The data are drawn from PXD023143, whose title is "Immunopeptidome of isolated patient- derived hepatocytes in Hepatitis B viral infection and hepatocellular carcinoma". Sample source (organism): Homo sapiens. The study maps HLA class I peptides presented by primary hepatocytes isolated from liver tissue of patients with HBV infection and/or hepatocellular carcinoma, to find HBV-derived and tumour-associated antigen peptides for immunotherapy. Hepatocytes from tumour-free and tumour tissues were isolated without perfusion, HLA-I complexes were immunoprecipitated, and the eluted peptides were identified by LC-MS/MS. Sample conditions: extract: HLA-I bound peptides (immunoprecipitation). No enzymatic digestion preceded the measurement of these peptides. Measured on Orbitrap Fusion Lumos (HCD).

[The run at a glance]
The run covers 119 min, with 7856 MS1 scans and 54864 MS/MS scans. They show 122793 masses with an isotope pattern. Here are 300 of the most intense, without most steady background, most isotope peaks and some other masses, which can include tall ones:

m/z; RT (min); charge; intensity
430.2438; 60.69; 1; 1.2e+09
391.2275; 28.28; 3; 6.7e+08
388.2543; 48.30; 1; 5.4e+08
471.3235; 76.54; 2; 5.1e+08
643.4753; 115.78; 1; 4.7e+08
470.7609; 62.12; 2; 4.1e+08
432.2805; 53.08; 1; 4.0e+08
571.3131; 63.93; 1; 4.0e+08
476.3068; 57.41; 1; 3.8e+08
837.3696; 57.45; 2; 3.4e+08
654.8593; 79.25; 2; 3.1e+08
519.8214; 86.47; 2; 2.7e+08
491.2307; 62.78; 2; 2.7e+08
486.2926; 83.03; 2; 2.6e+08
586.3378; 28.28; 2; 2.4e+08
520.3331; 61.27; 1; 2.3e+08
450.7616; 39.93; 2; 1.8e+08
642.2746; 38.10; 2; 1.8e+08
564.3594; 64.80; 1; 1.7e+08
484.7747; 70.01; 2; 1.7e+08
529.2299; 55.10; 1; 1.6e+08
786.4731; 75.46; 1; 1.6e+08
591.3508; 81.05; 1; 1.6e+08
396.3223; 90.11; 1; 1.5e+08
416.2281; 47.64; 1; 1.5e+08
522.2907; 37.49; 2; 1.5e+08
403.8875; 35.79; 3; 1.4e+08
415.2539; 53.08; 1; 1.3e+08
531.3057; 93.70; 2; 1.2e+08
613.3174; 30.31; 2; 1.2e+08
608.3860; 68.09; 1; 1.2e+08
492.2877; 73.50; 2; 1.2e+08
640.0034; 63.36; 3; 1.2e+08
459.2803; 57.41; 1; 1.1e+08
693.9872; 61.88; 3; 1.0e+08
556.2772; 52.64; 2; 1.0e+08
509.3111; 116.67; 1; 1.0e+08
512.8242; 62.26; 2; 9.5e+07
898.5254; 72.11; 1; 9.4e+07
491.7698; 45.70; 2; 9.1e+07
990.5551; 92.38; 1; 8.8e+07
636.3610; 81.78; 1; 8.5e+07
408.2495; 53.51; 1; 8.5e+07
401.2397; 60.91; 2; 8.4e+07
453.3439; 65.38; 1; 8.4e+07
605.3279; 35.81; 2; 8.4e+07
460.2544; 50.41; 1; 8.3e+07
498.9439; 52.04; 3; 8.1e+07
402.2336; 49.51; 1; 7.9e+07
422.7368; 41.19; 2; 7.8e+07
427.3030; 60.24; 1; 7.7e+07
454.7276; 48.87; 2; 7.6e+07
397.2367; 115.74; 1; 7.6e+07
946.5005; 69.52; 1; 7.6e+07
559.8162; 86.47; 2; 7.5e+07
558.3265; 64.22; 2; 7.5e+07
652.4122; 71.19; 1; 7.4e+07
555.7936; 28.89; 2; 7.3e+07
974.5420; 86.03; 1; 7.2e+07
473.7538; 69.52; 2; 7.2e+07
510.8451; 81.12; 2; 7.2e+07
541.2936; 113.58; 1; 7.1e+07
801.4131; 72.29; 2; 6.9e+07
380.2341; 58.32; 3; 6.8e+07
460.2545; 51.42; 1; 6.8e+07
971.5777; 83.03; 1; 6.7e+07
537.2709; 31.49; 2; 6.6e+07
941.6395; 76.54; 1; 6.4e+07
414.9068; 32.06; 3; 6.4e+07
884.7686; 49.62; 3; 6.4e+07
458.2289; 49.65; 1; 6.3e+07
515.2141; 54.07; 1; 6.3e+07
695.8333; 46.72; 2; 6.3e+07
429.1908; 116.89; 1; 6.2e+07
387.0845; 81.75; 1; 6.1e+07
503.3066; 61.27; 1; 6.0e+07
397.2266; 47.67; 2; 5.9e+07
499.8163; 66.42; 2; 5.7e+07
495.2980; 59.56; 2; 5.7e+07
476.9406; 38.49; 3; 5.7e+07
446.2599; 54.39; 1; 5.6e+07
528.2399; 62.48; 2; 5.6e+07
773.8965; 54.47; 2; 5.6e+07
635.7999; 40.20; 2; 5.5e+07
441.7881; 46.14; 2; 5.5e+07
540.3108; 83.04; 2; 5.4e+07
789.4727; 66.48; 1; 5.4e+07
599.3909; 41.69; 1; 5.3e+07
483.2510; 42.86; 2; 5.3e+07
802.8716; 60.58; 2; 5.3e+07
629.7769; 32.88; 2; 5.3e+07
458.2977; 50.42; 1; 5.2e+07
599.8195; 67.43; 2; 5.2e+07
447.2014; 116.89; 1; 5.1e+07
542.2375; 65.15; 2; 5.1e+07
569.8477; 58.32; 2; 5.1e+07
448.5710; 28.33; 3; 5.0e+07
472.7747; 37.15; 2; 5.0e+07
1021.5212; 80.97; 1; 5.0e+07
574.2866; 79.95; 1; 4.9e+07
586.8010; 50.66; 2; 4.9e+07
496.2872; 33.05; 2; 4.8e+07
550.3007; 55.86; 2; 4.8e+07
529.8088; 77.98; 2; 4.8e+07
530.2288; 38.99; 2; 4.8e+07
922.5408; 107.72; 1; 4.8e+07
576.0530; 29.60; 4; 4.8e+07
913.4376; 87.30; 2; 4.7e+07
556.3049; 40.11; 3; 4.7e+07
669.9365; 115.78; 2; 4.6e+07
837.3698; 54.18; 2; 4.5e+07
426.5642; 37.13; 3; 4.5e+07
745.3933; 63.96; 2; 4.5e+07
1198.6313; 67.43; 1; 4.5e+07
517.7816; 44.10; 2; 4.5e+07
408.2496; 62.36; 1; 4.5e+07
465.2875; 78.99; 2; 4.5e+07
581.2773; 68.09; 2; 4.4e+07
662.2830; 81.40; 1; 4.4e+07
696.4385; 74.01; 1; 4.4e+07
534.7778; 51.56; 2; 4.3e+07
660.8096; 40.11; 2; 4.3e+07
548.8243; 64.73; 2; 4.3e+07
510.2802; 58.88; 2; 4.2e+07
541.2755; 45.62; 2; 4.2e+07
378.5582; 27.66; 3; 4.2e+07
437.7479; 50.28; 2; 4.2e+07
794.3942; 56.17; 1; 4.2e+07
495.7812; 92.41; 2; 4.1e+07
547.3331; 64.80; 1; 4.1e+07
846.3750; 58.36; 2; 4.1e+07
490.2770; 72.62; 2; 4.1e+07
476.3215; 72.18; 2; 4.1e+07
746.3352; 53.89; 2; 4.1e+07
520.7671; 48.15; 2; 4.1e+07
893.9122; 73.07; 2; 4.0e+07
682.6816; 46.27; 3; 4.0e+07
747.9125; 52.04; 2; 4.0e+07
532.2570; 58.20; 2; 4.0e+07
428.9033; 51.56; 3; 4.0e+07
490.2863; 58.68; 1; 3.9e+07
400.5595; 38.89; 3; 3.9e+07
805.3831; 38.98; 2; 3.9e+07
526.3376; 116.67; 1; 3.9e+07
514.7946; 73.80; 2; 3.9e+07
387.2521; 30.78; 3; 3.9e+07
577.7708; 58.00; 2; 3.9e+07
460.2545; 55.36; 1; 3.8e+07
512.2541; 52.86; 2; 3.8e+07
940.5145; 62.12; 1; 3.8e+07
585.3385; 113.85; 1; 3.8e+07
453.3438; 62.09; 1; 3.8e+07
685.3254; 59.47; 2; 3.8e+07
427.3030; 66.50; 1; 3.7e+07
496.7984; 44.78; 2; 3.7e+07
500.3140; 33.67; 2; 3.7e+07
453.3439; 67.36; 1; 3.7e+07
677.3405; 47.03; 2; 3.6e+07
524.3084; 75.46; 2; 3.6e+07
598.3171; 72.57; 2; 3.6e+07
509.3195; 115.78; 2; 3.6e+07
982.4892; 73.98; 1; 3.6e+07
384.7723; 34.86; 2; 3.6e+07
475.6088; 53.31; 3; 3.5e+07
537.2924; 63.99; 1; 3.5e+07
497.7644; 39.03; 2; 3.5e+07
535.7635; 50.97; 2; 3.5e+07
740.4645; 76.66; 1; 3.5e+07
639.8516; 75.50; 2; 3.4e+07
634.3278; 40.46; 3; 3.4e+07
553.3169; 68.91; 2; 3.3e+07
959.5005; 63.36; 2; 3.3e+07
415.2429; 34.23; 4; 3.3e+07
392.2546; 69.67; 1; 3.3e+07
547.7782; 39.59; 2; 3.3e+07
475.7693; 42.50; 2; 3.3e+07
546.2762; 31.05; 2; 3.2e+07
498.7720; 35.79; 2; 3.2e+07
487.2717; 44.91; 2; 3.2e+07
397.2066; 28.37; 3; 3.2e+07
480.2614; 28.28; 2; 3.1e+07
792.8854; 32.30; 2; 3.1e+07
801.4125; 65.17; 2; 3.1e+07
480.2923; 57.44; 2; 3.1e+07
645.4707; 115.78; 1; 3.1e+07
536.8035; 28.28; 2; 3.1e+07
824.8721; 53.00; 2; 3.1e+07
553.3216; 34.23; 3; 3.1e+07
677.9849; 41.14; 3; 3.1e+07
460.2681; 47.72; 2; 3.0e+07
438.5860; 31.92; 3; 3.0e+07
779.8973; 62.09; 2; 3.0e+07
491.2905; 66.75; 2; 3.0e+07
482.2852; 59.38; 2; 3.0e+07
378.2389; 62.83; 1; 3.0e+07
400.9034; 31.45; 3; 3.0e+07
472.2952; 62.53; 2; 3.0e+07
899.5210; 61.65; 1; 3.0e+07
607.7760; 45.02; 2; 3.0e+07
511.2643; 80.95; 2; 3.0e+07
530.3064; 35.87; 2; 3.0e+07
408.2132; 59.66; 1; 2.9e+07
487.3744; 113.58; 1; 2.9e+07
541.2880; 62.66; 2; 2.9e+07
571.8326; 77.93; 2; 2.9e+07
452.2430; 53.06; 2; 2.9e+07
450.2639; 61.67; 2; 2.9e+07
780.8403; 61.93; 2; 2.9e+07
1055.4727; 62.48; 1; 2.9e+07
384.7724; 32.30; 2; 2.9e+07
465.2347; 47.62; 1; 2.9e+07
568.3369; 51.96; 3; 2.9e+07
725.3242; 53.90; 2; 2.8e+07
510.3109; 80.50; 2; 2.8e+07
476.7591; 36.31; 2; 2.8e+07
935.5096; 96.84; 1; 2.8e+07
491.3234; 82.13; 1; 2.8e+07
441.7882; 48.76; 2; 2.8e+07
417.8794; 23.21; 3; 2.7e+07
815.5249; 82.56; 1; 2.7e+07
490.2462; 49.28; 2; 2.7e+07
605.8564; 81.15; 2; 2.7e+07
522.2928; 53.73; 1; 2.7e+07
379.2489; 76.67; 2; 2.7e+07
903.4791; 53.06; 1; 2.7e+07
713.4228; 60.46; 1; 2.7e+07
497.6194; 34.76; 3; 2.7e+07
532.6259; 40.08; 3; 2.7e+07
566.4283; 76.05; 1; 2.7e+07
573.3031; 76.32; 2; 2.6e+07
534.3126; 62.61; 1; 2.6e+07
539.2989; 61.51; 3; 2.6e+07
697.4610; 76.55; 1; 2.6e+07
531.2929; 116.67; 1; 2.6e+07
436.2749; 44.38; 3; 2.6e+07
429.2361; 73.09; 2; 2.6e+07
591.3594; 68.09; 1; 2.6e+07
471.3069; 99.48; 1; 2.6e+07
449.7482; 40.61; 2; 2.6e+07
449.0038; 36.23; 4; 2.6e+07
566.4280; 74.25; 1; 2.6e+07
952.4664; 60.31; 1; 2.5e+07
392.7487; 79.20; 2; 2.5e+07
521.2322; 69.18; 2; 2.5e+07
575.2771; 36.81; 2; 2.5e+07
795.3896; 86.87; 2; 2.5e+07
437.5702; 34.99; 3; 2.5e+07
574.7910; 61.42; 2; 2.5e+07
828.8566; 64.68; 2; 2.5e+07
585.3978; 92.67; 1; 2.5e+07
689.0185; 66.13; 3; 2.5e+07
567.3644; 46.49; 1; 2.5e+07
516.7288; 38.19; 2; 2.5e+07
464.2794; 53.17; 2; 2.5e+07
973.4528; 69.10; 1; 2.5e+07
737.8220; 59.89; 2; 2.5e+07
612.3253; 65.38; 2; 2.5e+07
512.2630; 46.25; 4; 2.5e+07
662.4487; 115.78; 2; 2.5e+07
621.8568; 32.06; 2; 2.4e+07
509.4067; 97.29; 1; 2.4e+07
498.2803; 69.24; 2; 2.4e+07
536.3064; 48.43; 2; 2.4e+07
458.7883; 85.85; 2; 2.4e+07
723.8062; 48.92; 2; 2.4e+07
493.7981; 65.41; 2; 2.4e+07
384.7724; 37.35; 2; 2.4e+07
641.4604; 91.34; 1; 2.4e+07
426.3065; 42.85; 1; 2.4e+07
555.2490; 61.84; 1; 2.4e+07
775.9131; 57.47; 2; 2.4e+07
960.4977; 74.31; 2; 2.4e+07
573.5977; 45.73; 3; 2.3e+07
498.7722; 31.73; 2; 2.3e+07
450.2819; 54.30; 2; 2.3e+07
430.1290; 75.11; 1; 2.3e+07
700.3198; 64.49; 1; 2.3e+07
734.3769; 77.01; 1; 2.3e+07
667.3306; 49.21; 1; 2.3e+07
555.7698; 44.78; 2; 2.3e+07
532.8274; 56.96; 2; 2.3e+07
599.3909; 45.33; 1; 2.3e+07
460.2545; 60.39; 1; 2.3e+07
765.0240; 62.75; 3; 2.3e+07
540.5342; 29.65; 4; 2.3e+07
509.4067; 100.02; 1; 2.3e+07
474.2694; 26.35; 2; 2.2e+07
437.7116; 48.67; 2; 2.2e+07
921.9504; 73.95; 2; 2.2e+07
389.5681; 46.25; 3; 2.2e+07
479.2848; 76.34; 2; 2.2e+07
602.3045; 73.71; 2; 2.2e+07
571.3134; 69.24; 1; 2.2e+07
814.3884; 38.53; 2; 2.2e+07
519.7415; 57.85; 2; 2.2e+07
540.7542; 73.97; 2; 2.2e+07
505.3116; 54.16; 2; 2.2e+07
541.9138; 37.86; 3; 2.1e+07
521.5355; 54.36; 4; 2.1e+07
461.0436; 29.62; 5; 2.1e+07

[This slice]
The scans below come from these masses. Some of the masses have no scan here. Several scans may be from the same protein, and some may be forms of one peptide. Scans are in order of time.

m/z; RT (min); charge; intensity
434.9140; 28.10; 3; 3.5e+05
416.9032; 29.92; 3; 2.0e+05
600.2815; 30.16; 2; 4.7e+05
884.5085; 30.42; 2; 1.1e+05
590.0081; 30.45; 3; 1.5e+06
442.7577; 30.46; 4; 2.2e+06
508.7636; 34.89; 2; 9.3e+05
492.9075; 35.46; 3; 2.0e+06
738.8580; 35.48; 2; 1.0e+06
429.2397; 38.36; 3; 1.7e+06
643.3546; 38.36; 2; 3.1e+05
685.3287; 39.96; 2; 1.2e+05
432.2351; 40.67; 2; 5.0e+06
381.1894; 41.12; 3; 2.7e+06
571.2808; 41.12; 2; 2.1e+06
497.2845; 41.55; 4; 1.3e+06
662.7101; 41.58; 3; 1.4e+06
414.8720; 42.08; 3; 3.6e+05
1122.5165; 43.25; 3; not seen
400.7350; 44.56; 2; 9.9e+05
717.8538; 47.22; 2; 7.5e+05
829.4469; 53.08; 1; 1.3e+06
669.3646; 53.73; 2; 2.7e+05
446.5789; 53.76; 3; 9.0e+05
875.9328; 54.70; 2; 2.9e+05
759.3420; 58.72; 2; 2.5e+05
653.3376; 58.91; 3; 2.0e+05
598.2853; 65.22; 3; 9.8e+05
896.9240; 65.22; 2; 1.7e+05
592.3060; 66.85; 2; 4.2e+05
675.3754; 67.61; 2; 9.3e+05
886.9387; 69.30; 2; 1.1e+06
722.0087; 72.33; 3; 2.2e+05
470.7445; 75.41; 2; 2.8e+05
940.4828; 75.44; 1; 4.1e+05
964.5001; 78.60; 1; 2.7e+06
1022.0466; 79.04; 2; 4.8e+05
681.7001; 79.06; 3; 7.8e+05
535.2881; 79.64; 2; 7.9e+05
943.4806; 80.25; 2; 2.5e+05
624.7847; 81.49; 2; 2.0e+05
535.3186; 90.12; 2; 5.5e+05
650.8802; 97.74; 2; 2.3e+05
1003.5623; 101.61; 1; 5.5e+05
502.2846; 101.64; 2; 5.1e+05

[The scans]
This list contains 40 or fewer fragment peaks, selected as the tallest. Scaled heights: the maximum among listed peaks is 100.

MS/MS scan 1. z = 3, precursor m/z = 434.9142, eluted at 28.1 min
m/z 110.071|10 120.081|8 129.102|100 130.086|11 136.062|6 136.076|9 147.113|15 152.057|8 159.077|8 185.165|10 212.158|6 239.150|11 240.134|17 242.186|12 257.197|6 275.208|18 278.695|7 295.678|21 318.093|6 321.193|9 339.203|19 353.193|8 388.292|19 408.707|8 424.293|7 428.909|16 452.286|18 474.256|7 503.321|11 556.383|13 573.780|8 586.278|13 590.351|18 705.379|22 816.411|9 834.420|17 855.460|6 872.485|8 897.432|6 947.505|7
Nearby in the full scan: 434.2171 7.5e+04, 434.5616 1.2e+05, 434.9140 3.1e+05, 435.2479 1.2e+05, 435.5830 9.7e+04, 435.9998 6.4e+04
Interpreted peaks: 147.113: y1 +K, 275.208: y2 +K, 388.292: y3 +L, 503.321: y4 +D, 590.351: y5 +S, 295.678: y5^2, 705.379: y6 +D, 353.193: y6^2, 834.420: y7 +E, 947.505: y8 +L, 474.256: y8^2, 129.102: y1-18, 130.086: y1-17, 257.197: y2-18, 816.411: y7-18, 408.707: y7-18^2, 239.150: b2-18, 240.134: b2-17, 120.081: b2-18^2, 339.203: b3-17, 452.286: b4-17, 897.432: b8-18, 428.909: parent-18^3, 242.186: internal LK, 318.093: internal DSD
Suggested sequence: QKVLEDSDLKK, secure, 99%
From: Endoplasmic reticulum chaperone BiP (HSPA5, P11021)

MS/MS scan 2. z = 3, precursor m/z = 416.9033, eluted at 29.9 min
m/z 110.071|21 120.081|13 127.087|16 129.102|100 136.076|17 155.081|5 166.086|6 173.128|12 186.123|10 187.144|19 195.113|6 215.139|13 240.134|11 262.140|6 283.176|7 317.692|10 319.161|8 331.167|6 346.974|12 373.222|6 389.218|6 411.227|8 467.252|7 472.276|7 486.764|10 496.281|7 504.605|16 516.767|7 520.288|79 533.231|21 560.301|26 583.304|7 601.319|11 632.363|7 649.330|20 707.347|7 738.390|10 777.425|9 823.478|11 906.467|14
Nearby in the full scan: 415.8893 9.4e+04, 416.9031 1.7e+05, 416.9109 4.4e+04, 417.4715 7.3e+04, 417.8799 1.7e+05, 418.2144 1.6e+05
Interpreted peaks: 166.086: y1 +F, 520.288: y4 +PRT, 649.330: y5 +E, 777.425: y6 +K, 389.218: y6^2, 906.467: y7 +E, 472.276: b4, 411.227: parent-17^3, 120.081: immonium F
Suggested sequence: KTLEKEPRTF, secure, 99%
From: Peroxiredoxin-like 2A (PRXL2A, Q9BRX8)

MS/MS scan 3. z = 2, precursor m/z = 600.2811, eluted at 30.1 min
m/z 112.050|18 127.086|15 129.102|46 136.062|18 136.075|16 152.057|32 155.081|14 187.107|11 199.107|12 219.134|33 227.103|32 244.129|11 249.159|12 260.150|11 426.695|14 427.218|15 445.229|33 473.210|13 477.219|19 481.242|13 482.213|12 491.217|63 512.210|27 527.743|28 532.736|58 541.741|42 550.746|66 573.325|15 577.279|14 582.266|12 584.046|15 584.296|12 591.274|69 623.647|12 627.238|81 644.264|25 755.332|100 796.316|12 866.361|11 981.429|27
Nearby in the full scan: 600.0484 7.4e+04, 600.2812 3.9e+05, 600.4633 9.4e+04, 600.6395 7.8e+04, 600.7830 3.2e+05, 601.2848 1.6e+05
Interpreted peaks: 219.134: y2 +TV, 445.229: y4 +PE, 573.325: y5 +K, 512.210: b4, 627.238: b5 +D, 755.332: b6 +K, 426.695: b7^2 +P, 981.429: b8 +E, 491.217: b8^2, 541.741: b9^2 +T, 427.218: y4-18, 482.213: b8-18^2, 532.736: b9-18^2, 591.274: parent-18^2, 199.107: internal PE-28, 227.103: internal PE, 244.129: internal DK
Suggested sequence: (pyro)-QREDDKPETV, secure, 99%
From: GTP:AMP phosphotransferase AK3, mitochondrial (AK3, Q9UIJ7)

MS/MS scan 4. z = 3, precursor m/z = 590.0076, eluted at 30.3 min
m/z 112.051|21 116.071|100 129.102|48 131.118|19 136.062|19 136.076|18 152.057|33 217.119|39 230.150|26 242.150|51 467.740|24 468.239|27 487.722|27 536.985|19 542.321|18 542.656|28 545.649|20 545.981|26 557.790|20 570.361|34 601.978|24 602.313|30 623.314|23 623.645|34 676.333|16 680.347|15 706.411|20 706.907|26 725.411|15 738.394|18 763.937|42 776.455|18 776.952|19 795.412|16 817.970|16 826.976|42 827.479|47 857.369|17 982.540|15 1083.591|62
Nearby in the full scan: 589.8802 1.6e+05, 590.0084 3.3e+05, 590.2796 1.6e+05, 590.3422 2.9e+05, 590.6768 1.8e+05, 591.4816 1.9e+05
Interpreted peaks: 116.071: y1 +P, 217.119: y2 +T, 763.937: y14^2, 242.150: b2 +LQ, 570.361: b5 +TKV, 776.455: b14^2, 826.976: b15^2 +T, 1083.591: y10-18, 817.970: b15-18^2, 725.411: internal PQRSQK, 776.952: b14^2 iso1, 827.479: b15^2 iso1
Suggested sequence: LQTKVPQRSQKASVTP, probable, 90%
From: GTP:AMP phosphotransferase AK3, mitochondrial (AK3, Q9UIJ7)

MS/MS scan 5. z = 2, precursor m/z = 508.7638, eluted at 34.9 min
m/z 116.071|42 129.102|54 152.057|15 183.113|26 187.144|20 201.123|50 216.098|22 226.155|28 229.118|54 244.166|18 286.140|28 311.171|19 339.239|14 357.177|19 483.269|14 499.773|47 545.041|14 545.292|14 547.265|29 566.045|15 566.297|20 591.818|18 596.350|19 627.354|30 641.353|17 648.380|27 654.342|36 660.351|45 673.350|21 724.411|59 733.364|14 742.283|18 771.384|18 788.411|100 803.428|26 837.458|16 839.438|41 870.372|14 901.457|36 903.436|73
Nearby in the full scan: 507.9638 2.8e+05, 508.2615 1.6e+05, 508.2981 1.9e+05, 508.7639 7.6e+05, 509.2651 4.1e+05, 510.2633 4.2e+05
Interpreted peaks: 116.071: y1 +P, 547.265: y4 +RM(ox)Q, 660.351: y5 +I, 788.411: y7 +GA, 903.436: y8 +D, 229.118: b2 +LD, 286.140: b3 +G, 357.177: b4 +A, 901.457: b8, 483.269: y4-64, 596.350: y5-64, 724.411: y7-64, 771.384: y7-17, 839.438: y8-64, 837.458: b8-64, 201.123: a2
Suggested sequence: LDGAIRM(ox)QP, secure, 99%
From: 3-hydroxyacyl-CoA dehydrogenase type-2 (HSD17B10, Q99714)

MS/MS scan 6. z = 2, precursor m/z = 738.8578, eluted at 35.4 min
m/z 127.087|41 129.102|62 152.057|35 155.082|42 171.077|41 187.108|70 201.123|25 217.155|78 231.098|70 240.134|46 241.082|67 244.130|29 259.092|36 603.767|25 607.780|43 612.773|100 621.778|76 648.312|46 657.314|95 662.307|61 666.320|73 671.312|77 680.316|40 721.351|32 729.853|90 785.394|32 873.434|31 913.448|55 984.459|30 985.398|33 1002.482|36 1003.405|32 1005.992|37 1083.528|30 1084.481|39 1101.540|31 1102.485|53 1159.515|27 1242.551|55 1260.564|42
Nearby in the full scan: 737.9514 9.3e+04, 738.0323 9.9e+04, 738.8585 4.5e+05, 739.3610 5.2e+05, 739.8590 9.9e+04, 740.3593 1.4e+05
Interpreted peaks: 217.155: y2 +VV, 259.092: b2 +EE, 1003.405: b8, 1102.485: b9 +V, 1159.515: b10 +G, 1260.564: b11 +T, 680.316: b12^2 +V, 241.082: b2-18, 985.398: b8-18, 1084.481: b9-18, 1242.551: b11-18, 621.778: b11-18^2, 671.312: b12-18^2, 231.098: a2, 729.853: parent-18^2, 201.123: internal TV, 244.130: internal DK
Suggested sequence: EEEDKKEDVGTVV, secure, 99%
From: Endoplasmic reticulum chaperone BiP (HSPA5, P11021)

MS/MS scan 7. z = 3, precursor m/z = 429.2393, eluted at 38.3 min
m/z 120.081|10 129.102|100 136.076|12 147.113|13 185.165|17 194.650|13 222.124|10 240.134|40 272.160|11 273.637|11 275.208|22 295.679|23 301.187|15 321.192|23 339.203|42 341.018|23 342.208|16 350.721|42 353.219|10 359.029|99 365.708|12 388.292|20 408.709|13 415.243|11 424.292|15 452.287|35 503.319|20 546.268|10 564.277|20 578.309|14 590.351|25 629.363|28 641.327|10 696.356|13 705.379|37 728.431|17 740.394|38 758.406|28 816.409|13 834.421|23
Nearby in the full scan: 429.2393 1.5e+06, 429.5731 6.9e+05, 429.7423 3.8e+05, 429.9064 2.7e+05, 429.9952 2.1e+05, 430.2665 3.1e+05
Relative to scan 1, this peptide measures about 17.02 Da lighter. Shared peaks include that scan's y1, y2, y3, y4, y5, y5^2, y6 and y7.
Interpreted peaks: 147.113: y1 +K, 275.208: y2 +K, 388.292: y3 +L, 194.650: y3^2, 503.319: y4 +D, 590.351: y5 +S, 295.679: y5^2, 705.379: y6 +D, 834.421: y7 +E, 240.134: b2 +(pyro)-QK, 339.203: b3 +V, 452.287: b4 +L, 696.356: b6 +ED, 129.102: y1-18, 816.409: y7-18, 408.709: y7-18^2, 222.124: b2-18, 321.192: b3-18, 424.292: a4
Suggested sequence: (pyro)-QKVLEDSDLKK, secure, 99%
From: Endoplasmic reticulum chaperone BiP (HSPA5, P11021)

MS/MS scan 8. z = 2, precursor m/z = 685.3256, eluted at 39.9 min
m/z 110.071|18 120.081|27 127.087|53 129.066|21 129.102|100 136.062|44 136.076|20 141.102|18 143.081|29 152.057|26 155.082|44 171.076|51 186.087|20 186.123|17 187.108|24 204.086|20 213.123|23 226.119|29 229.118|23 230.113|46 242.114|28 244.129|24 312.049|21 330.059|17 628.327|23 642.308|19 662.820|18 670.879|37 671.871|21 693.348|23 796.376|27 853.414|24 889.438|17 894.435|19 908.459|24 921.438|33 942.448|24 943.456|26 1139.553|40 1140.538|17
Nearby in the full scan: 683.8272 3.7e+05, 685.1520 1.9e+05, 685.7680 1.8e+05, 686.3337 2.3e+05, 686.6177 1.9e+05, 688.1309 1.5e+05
Interpreted peaks: none
Suggested sequence: not identified

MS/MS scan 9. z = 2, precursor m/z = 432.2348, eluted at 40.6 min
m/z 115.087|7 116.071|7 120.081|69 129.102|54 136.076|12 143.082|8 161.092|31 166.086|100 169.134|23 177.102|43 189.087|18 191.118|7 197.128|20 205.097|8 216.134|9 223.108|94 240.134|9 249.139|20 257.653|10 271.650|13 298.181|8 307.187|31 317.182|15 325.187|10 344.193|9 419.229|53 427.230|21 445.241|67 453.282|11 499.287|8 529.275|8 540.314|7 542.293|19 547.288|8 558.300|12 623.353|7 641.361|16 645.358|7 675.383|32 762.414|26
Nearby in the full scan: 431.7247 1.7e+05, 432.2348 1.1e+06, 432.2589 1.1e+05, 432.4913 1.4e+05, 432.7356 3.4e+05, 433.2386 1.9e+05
Interpreted peaks: 166.086: y1 +F, 223.108: y2 +G, 419.229: y4 +PV, 547.288: y5 +Q, 675.383: y6 +K, 762.414: y7 +S, 189.087: b2 +TS, 317.182: b3 +K, 445.241: b4 +Q, 542.293: b5 +P, 271.650: b5^2, 641.361: b6 +V, 205.097: y2-18, 427.230: b4-18, 623.353: b6-18, 161.092: a2, 169.134: internal PV-28, 197.128: internal PV, 216.134: internal SK, 325.187: internal QPV, 344.193: internal SKQ, 453.282: internal KQPV, 120.081: immonium F
Suggested sequence: TSKQPVGF, secure, 99%
From: RNA-binding protein with multiple splicing (RBPMS, Q93062)

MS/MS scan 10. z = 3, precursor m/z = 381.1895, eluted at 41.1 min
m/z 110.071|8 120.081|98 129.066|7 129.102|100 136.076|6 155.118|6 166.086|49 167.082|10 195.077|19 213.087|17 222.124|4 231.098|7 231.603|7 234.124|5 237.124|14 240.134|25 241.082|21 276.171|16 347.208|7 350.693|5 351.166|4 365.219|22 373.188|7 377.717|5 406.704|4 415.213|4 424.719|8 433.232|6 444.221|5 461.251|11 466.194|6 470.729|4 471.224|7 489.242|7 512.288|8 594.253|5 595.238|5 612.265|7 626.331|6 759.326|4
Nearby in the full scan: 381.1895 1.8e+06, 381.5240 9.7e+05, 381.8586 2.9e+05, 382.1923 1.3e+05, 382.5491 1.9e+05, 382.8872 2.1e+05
Interpreted peaks: 166.086: y1 +F, 237.124: y2 +A, 365.219: y3 +K, 512.288: y4 +F, 626.331: y5 +N, 377.717: y6^2 +K, 347.208: y3-18, 433.232: y7-18^2, 241.082: b2-18, 612.265: b5-18, 759.326: b6-18, 444.221: b7-18^2, 231.098: a2, 276.171: internal FK, 461.251: internal NFKA, 120.081: immonium F
Suggested sequence: EEEKNFKAF, secure, 99%
From: Large ribosomal subunit protein eL13 (RPL13, P26373)

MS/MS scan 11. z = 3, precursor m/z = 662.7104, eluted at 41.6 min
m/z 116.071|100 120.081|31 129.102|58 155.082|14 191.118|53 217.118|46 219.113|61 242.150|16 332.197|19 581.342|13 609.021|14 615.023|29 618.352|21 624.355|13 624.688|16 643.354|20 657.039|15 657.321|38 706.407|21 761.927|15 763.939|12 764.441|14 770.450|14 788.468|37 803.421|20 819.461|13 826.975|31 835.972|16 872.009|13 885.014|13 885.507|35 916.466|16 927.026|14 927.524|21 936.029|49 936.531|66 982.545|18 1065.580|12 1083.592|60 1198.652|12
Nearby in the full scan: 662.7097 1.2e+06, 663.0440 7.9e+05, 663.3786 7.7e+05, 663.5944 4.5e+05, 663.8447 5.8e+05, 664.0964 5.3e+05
Against scan 4, the neutral mass is about 218.11 Da heavier. The peaks in common include scan 4's y1, y2 and y14^2. Moved by the same mass, divided by the ion's charge: that scan's b5 to 788.468 (b7 here), b15^2 to 936.029 (b17^2 here).
Interpreted peaks: 116.071: y1 +P, 217.118: y2 +T, 1198.652: y11, 763.939: y14^2 +TKV, 219.113: b2 +AF, 332.197: b3 +L, 788.468: b7, 835.972: b15^2, 936.029: b17^2 +VT, 1083.592: y10-18, 819.461: y15-17^2, 770.450: b7-18, 826.975: b15-18^2, 927.026: b17-18^2, 927.524: b17-17^2, 191.118: a2, 657.039: parent-17^3, 242.150: internal LQ, 120.081: immonium F, 764.441: y14^2 iso1, 936.531: b17^2 iso1
Suggested sequence: AFLQTKVPQRSQKASVTP, probable, 90%
From: GTP:AMP phosphotransferase AK3, mitochondrial (AK3, Q9UIJ7)

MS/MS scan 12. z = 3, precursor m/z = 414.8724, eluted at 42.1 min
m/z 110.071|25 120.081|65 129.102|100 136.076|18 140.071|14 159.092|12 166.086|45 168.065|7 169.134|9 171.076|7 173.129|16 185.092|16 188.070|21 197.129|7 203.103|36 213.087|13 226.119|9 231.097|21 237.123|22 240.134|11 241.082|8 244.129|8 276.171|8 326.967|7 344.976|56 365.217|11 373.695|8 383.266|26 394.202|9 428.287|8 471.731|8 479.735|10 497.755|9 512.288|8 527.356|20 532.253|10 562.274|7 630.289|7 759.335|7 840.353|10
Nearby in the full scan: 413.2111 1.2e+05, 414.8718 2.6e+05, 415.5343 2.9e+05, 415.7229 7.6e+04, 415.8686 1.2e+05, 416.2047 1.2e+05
Compared with scan 10, this peptide measures about 101.05 Da heavier. The peaks in common include scan 10's y1, y2, y3 and y4.
Interpreted peaks: 166.086: y1 +F, 237.123: y2 +A, 365.217: y3 +K, 512.288: y4 +F, 231.097: b2 +TE, 497.755: y8-18^2, 562.274: y9-18^2, 213.087: b2-18, 203.103: a2, 120.081: immonium F
Suggested sequence: TEEEKNFKAF, secure, 99%
From: Large ribosomal subunit protein eL13 (RPL13, P26373)

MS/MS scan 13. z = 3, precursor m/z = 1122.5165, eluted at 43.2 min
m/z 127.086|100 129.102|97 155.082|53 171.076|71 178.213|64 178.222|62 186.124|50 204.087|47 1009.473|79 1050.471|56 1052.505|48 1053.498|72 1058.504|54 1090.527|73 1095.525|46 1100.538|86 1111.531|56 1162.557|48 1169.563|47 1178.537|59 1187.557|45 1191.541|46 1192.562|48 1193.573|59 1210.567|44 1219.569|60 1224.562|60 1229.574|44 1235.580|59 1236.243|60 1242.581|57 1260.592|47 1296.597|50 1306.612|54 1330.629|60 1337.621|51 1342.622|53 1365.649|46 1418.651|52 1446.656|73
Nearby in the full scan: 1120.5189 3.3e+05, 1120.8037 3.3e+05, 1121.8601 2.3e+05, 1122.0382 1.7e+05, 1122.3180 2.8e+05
Interpreted peaks: none
Suggested sequence: unknown

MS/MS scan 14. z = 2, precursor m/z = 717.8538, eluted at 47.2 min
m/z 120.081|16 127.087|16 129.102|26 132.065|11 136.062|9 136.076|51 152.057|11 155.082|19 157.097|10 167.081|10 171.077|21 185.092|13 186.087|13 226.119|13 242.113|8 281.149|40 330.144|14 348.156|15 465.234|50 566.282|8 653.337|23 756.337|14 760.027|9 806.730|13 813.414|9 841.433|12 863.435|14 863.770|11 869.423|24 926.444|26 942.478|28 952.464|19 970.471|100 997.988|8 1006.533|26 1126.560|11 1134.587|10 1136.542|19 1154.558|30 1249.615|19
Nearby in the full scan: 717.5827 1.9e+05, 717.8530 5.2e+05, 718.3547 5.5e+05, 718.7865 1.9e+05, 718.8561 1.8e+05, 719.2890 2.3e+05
Interpreted peaks: 281.149: y2 +YV, 465.234: y4 +PS, 566.282: y5 +T, 1006.533: y9, 1134.587: y10 +Q, 1249.615: y11 +D, 186.087: b2 +AN, 756.337: b7, 869.423: b8 +I, 970.471: b9 +T, 1154.558: b11 +PS, 952.464: b9-18, 1136.542: b11-18, 841.433: a8, 942.478: a9, 1126.560: a11, 157.097: internal PS-28, 167.081: internal PS-18, 185.092: internal PS, 330.144: internal PSY-18, 348.156: internal PSY, 136.076: immonium Y
Suggested sequence: ANDQGNRITPSYV, secure, 99%
From: Endoplasmic reticulum chaperone BiP (HSPA5, P11021)

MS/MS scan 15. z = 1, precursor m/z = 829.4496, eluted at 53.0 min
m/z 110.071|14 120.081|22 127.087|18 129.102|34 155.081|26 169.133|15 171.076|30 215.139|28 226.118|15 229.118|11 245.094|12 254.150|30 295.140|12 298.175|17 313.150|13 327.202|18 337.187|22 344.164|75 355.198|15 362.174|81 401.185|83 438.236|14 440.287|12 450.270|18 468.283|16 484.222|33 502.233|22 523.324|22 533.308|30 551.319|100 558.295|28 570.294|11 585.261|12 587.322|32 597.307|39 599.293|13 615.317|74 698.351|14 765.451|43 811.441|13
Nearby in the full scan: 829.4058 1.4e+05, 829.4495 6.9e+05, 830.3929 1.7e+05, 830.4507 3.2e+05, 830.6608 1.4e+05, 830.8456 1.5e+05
Interpreted peaks: 362.174: y3 +M(ox)PV, 558.295: y5 +PV, 215.139: b2 +LT, 468.283: b5 +GPV, 615.317: b6 +M(ox), 298.175: y3-64, 344.164: y3-18, 551.319: y6-64, 698.351: y7-18, 450.270: b5-18, 597.307: b6-18, 440.287: a5, 587.322: a6, 765.451: parent-64, 811.441: parent-18, 254.150: internal GPV, 355.198: internal TGPV, 401.185: internal GPVM(ox)
Suggested sequence: LTGPVM(ox)PV, secure, 99%
From: Large ribosomal subunit protein eL13 (RPL13, P26373)

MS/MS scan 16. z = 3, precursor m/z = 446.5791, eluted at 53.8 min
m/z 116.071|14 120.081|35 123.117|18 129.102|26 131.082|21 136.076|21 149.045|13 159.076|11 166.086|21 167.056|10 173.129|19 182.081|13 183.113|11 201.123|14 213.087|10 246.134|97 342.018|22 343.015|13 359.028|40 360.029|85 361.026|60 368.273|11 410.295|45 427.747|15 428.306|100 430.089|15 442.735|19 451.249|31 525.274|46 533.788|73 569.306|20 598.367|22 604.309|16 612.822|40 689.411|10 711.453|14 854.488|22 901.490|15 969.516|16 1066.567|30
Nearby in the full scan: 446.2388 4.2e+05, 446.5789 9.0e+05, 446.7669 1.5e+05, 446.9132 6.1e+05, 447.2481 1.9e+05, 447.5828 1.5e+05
Interpreted peaks: 166.086: y1 +F, 854.488: y6, 427.747: y6^2, 969.516: y7 +D, 1066.567: y8 +P, 533.788: y8^2, 569.306: y9^2 +A, 612.822: y10^2 +S, 201.123: b2 +IS, 525.274: y8-17^2, 604.309: y10-17^2, 183.113: b2-18, 173.129: a2, 120.081: immonium F, 136.076: immonium Y
Suggested sequence: ISAPDKRIYQF, secure, 99%
From: Src kinase-associated phosphoprotein 2 (SKAP2, O75563)

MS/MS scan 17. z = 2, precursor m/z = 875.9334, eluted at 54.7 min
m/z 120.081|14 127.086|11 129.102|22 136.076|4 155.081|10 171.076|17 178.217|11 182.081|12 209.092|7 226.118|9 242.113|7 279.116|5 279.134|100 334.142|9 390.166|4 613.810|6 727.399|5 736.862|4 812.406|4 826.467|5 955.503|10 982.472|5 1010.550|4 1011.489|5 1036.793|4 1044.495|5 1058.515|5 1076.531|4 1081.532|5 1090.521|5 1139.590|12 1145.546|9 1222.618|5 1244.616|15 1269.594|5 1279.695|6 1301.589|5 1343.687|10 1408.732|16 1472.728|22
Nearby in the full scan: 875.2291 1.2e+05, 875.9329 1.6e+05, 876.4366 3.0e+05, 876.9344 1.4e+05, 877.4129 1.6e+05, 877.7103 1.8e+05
Interpreted peaks: 182.081: y1 +Y, 279.134: y2 +P, 334.142: b3 +SVM(ox), 1044.495: b10, 1145.546: b11 +T, 1244.616: b12 +V, 1343.687: b13 +V, 1472.728: b14 +E, 736.862: b14^2, 390.166: y3-18, 613.810: b12-18^2, 1408.732: b14-64, 136.076: immonium Y
Suggested sequence: SVM(ox)PSPKVSDTVVEPY, probable, 90%
From: Tubulin beta-2A chain (TUBB2A, Q13885) (or a close relative)

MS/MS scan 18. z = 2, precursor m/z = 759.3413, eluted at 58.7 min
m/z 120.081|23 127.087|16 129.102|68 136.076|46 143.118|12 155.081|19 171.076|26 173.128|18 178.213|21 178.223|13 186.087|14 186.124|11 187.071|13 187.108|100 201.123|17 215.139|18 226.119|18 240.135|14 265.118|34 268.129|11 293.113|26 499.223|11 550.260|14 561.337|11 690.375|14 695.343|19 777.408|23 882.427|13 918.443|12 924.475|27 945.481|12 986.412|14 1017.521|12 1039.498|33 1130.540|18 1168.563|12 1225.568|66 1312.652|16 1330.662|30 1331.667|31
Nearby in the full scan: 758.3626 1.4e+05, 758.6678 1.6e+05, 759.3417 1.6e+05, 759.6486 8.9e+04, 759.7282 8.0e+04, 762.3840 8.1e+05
Interpreted peaks: 561.337: y5, 690.375: y6 +E, 777.408: y7 +S, 924.475: y8 +F, 1039.498: y9 +D, 1225.568: y11 +GE, 293.113: b2 +YE, 265.118: a2, 120.081: immonium F, 136.076: immonium Y
Suggested sequence: YEGEDFSETLTRA, secure, 99%
From: Endoplasmic reticulum chaperone BiP (HSPA5, P11021)

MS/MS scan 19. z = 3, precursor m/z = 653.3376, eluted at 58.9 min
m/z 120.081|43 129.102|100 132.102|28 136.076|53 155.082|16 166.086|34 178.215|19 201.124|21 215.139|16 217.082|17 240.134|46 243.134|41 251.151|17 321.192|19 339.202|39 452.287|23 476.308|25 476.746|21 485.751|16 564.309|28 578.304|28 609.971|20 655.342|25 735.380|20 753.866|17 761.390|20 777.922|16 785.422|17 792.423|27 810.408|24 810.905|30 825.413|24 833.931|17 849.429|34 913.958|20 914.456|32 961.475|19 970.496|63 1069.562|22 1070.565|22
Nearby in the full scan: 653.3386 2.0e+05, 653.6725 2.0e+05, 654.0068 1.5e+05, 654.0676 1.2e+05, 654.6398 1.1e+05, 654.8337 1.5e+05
Compared with scan 7, the neutral mass is about 672.29 Da heavier. Recurring here: that scan's b2, b3 and b4.
Interpreted peaks: 132.102: y1 +I, 753.866: y13^2, 810.408: y14^2 +L, 240.134: b2 +(pyro)-QK, 339.202: b3 +V, 452.287: b4 +L, 735.380: b13^2, 849.429: b15^2 +ID, 913.958: b16^2 +E, 243.134: y2-18, 321.192: b3-18, 564.309: b5-17, 810.905: y14^2 iso1, 914.456: b16^2 iso1
Suggested sequence: (pyro)-QKVLEDSDLKKSDIDEI, probable, 90%
From: Endoplasmic reticulum chaperone BiP (HSPA5, P11021)

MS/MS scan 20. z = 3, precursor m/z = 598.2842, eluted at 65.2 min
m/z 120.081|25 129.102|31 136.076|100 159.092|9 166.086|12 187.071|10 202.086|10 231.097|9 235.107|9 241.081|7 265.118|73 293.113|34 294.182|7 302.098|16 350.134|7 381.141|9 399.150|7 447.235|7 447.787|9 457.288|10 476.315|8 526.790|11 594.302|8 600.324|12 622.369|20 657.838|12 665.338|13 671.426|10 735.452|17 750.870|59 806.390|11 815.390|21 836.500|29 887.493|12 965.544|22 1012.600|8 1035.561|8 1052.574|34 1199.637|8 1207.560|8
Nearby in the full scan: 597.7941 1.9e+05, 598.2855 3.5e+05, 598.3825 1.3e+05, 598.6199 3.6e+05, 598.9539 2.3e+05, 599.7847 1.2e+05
Compared with scan 18, this peptide measures about 275.16 Da heavier. Shared peaks include scan 18's b2. Moved by the same mass: scan 18's y5 to 836.500 (y7 here), y6 to 965.544 (y8 here), y7 to 1052.574 (y9 here), y8 to 1199.637 (y10 here).
Interpreted peaks: 166.086: y1 +F, 294.182: y2 +K, 622.369: y5 +TRA, 735.452: y6 +L, 836.500: y7 +T, 965.544: y8 +E, 1052.574: y9 +S, 526.790: y9^2, 1199.637: y10 +F, 600.324: y10^2, 657.838: y11^2 +D, 750.870: y13^2 +GE, 815.390: y14^2 +E, 293.113: b2 +YE, 350.134: b3 +G, 806.390: y14-18^2, 265.118: a2, 187.071: internal EG, 231.097: internal ET, 235.107: internal FS, 302.098: internal GED, 457.288: internal TRAK, 120.081: immonium F, 136.076: immonium Y
Suggested sequence: YEGEDFSETLTRAKF, secure, 99%
From: Endoplasmic reticulum chaperone BiP (HSPA5, P11021)

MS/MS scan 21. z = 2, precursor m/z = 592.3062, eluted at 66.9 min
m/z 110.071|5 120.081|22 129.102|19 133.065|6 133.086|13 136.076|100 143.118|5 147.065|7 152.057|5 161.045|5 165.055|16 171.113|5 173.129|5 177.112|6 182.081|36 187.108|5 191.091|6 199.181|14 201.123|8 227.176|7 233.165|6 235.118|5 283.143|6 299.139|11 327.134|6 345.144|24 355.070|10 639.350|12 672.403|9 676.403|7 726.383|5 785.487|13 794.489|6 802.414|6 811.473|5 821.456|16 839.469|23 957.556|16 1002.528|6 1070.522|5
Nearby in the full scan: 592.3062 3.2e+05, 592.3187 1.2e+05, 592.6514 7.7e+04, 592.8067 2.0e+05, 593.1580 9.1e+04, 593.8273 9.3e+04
Interpreted peaks: 182.081: y1 +Y, 345.144: y2 +Y, 1070.522: y8, 201.123: b2 +LS, 676.403: b6, 839.469: b7 +Y, 1002.528: b8 +Y, 327.134: y2-18, 821.456: b7-18, 173.129: a2, 811.473: a7, 120.081: immonium F, 136.076: immonium Y
Suggested sequence: LSKTVFYYY, secure, 99%
From: Src kinase-associated phosphoprotein 2 (SKAP2, O75563)

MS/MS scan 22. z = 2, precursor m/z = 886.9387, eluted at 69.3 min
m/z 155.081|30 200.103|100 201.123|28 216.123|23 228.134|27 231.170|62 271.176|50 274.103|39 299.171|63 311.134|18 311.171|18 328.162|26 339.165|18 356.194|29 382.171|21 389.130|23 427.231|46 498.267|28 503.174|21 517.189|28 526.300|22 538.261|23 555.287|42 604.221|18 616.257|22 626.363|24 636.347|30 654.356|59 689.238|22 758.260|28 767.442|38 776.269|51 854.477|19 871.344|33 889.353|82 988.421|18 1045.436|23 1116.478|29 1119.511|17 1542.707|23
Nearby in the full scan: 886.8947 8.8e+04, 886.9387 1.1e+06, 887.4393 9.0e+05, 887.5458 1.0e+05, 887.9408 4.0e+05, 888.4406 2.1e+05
Interpreted peaks: 231.170: y2 +LV, 1119.511: y11, 200.103: b3 +GAA, 299.171: b4 +V, 427.231: b5 +Q, 498.267: b6 +A, 555.287: b7 +G, 654.356: b8 +V, 767.442: b9 +L, 854.477: b10 +S, 1542.707: b17, 988.421: y10-18, 538.261: b7-17, 636.347: b8-18, 271.176: a4, 626.363: a8, 201.123: internal LS, 228.134: internal VQ, 274.103: internal DTG, 356.194: internal VQAG, 389.130: internal DTGD
Suggested sequence: GAAVQAGVLSGDQDTGDLV, secure, 99%
From: Endoplasmic reticulum chaperone BiP (HSPA5, P11021)

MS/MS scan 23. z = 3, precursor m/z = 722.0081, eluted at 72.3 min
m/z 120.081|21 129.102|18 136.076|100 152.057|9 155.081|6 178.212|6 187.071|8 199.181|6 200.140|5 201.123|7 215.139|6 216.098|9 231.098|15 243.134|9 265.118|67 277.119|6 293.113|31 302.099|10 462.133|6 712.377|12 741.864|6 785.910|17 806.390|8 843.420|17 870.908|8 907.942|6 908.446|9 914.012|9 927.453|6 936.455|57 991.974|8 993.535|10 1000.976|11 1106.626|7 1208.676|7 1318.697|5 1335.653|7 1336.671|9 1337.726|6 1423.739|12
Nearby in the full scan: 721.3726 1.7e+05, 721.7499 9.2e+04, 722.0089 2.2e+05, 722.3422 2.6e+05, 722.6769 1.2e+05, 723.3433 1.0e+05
Compared with scan 20, the neutral mass is about 371.17 Da heavier. The peaks in common include scan 20's b2. Moved by the same mass, divided by the ion's charge: that scan's y5 to 993.535 (y8 here), y6 to 1106.626 (y9 here), y9 to 1423.739 (y12 here), y9^2 to 712.377 (y12^2 here), y10^2 to 785.910 (y13^2 here).
Interpreted peaks: 993.535: y8, 1106.626: y9 +L, 1423.739: y12 +SET, 712.377: y12^2, 785.910: y13^2 +F, 843.420: y14^2 +D, 907.942: y15^2 +E, 936.455: y16^2 +G, 1000.976: y17^2 +E, 293.113: b2 +YE, 243.134: y2-18, 1318.697: y11-18, 927.453: y16-18^2, 991.974: y17-18^2, 265.118: a2, 187.071: internal EG, 200.140: internal AK, 215.139: internal TL, 231.098: internal ET, 277.119: internal FE, 302.099: internal GED, 120.081: immonium F, 136.076: immonium Y, 908.446: y15^2 iso1
Suggested sequence: YEGEDFSETLTRAKFEEL, probable, 90%
From: Endoplasmic reticulum chaperone BiP (HSPA5, P11021)

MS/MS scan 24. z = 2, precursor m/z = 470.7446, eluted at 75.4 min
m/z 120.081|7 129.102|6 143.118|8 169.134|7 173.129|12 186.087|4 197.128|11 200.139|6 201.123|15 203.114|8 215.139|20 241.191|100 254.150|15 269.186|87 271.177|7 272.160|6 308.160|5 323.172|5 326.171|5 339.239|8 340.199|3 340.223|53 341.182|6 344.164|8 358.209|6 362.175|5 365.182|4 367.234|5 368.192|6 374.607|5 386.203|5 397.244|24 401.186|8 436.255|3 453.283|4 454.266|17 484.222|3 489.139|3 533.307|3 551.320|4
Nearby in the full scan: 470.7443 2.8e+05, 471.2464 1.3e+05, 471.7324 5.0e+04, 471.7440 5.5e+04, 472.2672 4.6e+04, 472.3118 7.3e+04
Interpreted peaks: 215.139: y2 +PV, 362.175: y3 +M(ox), 326.171: b3 +(pyro)-QLT, 344.164: y3-18, 397.244: y4-64, 551.320: y6-64, 308.160: b3-18, 365.182: b4-18, 197.128: a2
Suggested sequence: (pyro)-QLTGPVM(ox)PV, probable, 90%
From: Large ribosomal subunit protein eL13 (RPL13, P26373)

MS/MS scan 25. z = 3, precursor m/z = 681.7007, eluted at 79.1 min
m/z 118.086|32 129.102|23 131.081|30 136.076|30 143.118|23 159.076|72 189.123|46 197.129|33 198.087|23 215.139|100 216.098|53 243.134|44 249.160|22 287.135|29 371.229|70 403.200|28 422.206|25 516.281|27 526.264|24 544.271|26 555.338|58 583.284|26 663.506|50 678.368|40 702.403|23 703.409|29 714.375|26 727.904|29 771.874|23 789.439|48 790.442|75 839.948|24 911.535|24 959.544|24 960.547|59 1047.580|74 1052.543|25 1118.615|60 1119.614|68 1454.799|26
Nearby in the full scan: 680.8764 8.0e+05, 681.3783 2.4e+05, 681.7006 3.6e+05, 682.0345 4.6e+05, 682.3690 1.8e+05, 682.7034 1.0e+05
Interpreted peaks: 118.086: y1 +V, 189.123: y2 +A, 159.076: b2 +TG, 216.098: b3 +G, 287.135: b4 +A, 544.271: b7 +SGL, 714.375: b9 +GL, 678.368: b15^2, 1454.799: b16 +V, 727.904: b16^2, 198.087: b3-18, 526.264: b7-18, 583.284: b8-18, 839.948: b19-18^2, 131.081: a2, 516.281: a7
Suggested sequence: TGGASGLGLATAERLVGQGASAV, probable, 90%
From: 3-hydroxyacyl-CoA dehydrogenase type-2 (HSD17B10, Q99714)

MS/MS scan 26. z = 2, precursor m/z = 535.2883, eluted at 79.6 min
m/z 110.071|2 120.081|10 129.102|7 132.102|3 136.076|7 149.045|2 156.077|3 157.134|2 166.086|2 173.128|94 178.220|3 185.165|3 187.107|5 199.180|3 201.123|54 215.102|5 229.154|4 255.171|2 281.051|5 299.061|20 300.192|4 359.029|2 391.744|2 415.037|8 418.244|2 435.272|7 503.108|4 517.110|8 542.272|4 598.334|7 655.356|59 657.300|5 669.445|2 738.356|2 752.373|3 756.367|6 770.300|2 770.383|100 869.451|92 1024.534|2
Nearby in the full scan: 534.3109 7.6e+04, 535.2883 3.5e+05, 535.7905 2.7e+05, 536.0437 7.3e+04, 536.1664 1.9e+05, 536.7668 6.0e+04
Interpreted peaks: 132.102: y1 +L, 435.272: y3 +FR, 598.334: y4 +Y, 655.356: y5 +G, 770.383: y6 +D, 869.451: y7 +V, 201.123: b2 +SL, 300.192: b3 +V, 418.244: y3-17, 752.373: y6-18, 173.128: a2, 187.107: internal VD-28, 215.102: internal VD, 120.081: immonium F, 136.076: immonium Y
Suggested sequence: SLVDGYFRL, secure, 99%
From: Tyrosine-protein kinase JAK1 (JAK1, P23458) (or a close relative)

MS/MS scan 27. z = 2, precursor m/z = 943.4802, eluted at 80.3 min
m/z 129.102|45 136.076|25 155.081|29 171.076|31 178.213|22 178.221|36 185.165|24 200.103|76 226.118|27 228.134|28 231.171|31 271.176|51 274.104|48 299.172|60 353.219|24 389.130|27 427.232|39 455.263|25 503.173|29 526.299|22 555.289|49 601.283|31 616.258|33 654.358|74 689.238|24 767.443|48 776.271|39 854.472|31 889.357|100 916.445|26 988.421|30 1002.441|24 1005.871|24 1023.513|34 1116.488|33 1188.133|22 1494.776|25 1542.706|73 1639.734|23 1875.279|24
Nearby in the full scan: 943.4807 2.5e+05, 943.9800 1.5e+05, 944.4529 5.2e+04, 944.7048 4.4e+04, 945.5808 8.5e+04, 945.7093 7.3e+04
Compared with scan 22, this peptide measures about 113.08 Da heavier. Shared peaks include that scan's b3, b4, b5, b7, b8, b9, b10 and b17.
Interpreted peaks: 231.171: y2 +VL, 200.103: b3 +GAA, 299.172: b4 +V, 427.232: b5 +Q, 555.289: b7 +AG, 654.358: b8 +V, 767.443: b9 +L, 854.472: b10 +S, 1542.706: b17, 271.176: a4, 228.134: internal AGV, 274.104: internal DTG, 389.130: internal DTGD
Suggested sequence: GAAVQAGVLSGDQDTGDLVL, probable, 90%
From: Endoplasmic reticulum chaperone BiP (HSPA5, P11021)

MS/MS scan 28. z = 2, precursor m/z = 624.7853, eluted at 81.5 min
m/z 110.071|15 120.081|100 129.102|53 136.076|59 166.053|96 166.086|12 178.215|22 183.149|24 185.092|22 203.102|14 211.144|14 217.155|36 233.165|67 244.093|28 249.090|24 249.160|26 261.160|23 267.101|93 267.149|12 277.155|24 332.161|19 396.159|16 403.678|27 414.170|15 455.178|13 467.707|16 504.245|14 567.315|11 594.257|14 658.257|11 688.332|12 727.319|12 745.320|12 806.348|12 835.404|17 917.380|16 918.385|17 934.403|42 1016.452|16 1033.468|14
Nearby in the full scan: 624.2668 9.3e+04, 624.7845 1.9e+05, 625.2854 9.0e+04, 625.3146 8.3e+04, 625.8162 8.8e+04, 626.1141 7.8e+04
Interpreted peaks: 166.053: y1 +M(ox), 267.101: y2 +T, 414.170: y3 +F, 745.320: y6 +PSF, 261.160: b2 +FL, 504.245: b4 +QD, 688.332: b6 +PS, 835.404: b7 +F, 203.102: y2-64, 249.090: y2-18, 396.159: y3-18, 727.319: y6-18, 233.165: a2, 185.092: internal PS, 244.093: internal QD, 332.161: internal PSF, 120.081: immonium F
Suggested sequence: FLQDPSFFTM(ox), secure, 99%
From: Peroxiredoxin-like 2A (PRXL2A, Q9BRX8)

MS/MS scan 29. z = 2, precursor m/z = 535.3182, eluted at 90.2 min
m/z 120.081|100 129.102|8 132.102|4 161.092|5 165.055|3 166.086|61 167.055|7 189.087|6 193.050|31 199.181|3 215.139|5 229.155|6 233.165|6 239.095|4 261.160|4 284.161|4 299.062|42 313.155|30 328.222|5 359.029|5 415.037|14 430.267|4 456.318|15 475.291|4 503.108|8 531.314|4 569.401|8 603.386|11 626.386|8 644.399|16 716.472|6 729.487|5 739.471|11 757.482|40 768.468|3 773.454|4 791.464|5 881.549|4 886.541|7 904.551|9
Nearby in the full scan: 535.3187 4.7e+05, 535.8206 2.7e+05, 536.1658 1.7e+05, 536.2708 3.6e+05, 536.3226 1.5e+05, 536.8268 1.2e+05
Interpreted peaks: 166.086: y1 +F, 313.155: y2 +F, 768.468: y6, 881.549: y7 +L, 189.087: b2 +ST, 430.267: b4 +LK, 531.314: b5 +T, 644.399: b6 +L, 757.482: b7 +L, 904.551: b8 +F, 284.161: b3-18, 626.386: b6-18, 739.471: b7-18, 886.541: b8-18, 161.092: a2, 729.487: a7, 215.139: internal TL, 233.165: internal LF-28, 261.160: internal LF, 328.222: internal TLL, 456.318: internal LKTL, 475.291: internal TLLF, 120.081: immonium F
Suggested sequence: STLKTLLFF, secure, 99%
From: Vacuolar ATPase assembly integral membrane protein VMA21 (VMA21, Q3ZAQ7)

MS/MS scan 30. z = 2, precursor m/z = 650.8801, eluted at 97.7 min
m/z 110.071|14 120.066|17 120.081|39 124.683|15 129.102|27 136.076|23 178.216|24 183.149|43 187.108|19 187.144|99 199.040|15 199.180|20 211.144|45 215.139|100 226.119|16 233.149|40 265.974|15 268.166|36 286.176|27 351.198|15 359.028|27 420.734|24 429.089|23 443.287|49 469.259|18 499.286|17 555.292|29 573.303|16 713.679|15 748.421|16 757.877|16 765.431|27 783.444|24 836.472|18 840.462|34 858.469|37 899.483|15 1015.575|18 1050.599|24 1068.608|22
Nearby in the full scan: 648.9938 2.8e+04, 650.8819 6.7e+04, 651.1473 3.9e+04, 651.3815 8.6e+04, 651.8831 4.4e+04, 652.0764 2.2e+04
Interpreted peaks: 120.066: y1 +T, 233.149: y2 +L, 443.287: y4 +PL, 748.421: y7 +FGT, 1015.575: y10 +PGL, 215.139: b2 +TI, 286.176: b3 +A, 858.469: b9, 1068.608: b11 +PL, 268.166: b3-18, 840.462: b9-18, 1050.599: b11-18, 187.144: a2, 183.149: internal PL-28, 211.144: internal PL, 226.119: internal APG, 573.303: internal PGLFGT, 120.081: immonium F
Suggested sequence: TIAPGLFGTPLLT, secure, 99%
From: 3-hydroxyacyl-CoA dehydrogenase type-2 (HSD17B10, Q99714)

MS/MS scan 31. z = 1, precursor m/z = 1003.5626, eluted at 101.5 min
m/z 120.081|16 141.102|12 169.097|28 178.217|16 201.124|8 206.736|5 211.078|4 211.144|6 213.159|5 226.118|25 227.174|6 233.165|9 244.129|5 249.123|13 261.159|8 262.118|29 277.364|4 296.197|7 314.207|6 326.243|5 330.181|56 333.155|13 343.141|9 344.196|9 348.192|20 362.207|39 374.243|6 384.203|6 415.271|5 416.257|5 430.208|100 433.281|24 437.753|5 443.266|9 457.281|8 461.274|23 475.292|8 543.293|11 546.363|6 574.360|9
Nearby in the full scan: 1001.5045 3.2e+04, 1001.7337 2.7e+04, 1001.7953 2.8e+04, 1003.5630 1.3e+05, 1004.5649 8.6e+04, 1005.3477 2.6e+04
Interpreted peaks: 262.118: y2 +GW, 333.155: y3 +A, 430.208: y4 +P, 543.293: y5 +L, 201.124: b2 +VT, 348.192: b3 +F, 461.274: b4 +L, 574.360: b5 +L, 443.266: b4-18, 433.281: a4, 546.363: a5, 141.102: internal PA-28, 169.097: internal PA, 211.144: internal LP, 226.118: internal PAG, 227.174: internal LL, 233.165: internal FL-28, 249.123: internal TF, 261.159: internal FL, 344.196: internal TFL-18, 362.207: internal TFL, 374.243: internal FLL, 475.292: internal TFLL, 120.081: immonium F
Suggested sequence: VTFLLPAGW, secure, 99%
From: Cytochrome c oxidase subunit 8A, mitochondrial (COX8A, P10176)

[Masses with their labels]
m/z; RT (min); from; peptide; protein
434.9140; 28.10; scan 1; QKVLEDSDLKK; HSPA5
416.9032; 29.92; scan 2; KTLEKEPRTF; PRXL2A
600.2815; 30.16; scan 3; (pyro)-QREDDKPETV; AK3
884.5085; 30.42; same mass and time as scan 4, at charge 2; LQTKVPQRSQKASVTP; AK3
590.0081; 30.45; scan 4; LQTKVPQRSQKASVTP; AK3
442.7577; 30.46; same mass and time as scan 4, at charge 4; LQTKVPQRSQKASVTP; AK3
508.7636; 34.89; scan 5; LDGAIRM(ox)QP; HSD17B10
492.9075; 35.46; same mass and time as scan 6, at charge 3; EEEDKKEDVGTVV; HSPA5
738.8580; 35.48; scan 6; EEEDKKEDVGTVV; HSPA5
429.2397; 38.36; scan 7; (pyro)-QKVLEDSDLKK; HSPA5
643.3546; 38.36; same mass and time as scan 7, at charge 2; (pyro)-QKVLEDSDLKK; HSPA5
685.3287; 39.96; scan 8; unknown; -
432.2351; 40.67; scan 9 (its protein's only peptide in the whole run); TSKQPVGF; RBPMS (rests on one peptide)
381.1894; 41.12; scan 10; EEEKNFKAF; RPL13
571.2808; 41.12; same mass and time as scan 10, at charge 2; EEEKNFKAF; RPL13
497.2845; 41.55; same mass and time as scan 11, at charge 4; AFLQTKVPQRSQKASVTP; AK3
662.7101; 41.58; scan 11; AFLQTKVPQRSQKASVTP; AK3
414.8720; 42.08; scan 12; TEEEKNFKAF; RPL13
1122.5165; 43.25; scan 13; unknown; -
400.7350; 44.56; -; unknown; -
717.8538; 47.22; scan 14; ANDQGNRITPSYV; HSPA5
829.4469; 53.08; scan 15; LTGPVM(ox)PV; RPL13
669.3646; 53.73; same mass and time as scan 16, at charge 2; ISAPDKRIYQF; SKAP2
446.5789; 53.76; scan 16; ISAPDKRIYQF; SKAP2
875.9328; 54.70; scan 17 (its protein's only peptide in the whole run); SVM(ox)PSPKVSDTVVEPY; TUBB2A (or a close relative) (rests on one peptide)
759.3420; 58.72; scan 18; YEGEDFSETLTRA; HSPA5
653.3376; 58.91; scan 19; (pyro)-QKVLEDSDLKKSDIDEI; HSPA5
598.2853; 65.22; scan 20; YEGEDFSETLTRAKF; HSPA5
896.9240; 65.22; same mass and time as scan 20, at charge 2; YEGEDFSETLTRAKF; HSPA5
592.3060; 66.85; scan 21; LSKTVFYYY; SKAP2
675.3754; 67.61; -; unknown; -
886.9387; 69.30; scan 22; GAAVQAGVLSGDQDTGDLV; HSPA5
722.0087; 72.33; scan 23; YEGEDFSETLTRAKFEEL; HSPA5
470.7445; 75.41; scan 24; (pyro)-QLTGPVM(ox)PV; RPL13
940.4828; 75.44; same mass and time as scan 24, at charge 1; (pyro)-QLTGPVM(ox)PV; RPL13
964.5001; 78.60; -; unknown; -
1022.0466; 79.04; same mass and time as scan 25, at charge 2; TGGASGLGLATAERLVGQGASAV; HSD17B10
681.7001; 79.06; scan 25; TGGASGLGLATAERLVGQGASAV; HSD17B10
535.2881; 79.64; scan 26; SLVDGYFRL; JAK1 (or a close relative)
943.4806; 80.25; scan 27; GAAVQAGVLSGDQDTGDLVL; HSPA5
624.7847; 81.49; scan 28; FLQDPSFFTM(ox); PRXL2A
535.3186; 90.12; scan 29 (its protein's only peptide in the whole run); STLKTLLFF; VMA21 (rests on one peptide)
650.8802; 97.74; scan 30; TIAPGLFGTPLLT; HSD17B10
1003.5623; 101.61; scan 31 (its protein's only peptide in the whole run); VTFLLPAGW; COX8A (rests on one peptide)
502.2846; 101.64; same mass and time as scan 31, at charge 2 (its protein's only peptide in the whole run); VTFLLPAGW; COX8A (rests on one peptide)

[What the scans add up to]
- Scans 1, 6, 7, 14, 18, 19, 20, 22, 23 and 27: 9 peptides of Endoplasmic reticulum chaperone BiP (HSPA5, P11021). These scans cover residues 19-31, 54-66, 313-330, 343-359 and 397-416 of its 654 residues.
- Scans 2 and 28: 2 peptides of Peroxiredoxin-like 2A (PRXL2A, Q9BRX8). These scans cover residues 3-12 and 55-64 of its 229 residues.
- Scans 3, 4 and 11: 3 peptides of GTP:AMP phosphotransferase AK3, mitochondrial (AK3, Q9UIJ7). These scans cover residues 160-169 and 210-227 of its 227 residues.
- Scans 5, 25 and 30: 3 peptides of 3-hydroxyacyl-CoA dehydrogenase type-2 (HSD17B10, Q99714). These scans cover residues 16-38, 195-207 and 253-261 of its 261 residues.
- Scans 10, 12, 15 and 24: 4 peptides of Large ribosomal subunit protein eL13 (RPL13, P26373). These scans cover residues 149-157 and 170-179 of its 211 residues.
- Scans 16 and 21: 2 peptides of Src kinase-associated phosphoprotein 2 (SKAP2, O75563). These scans cover residues 144-152 and 189-199 of its 359 residues.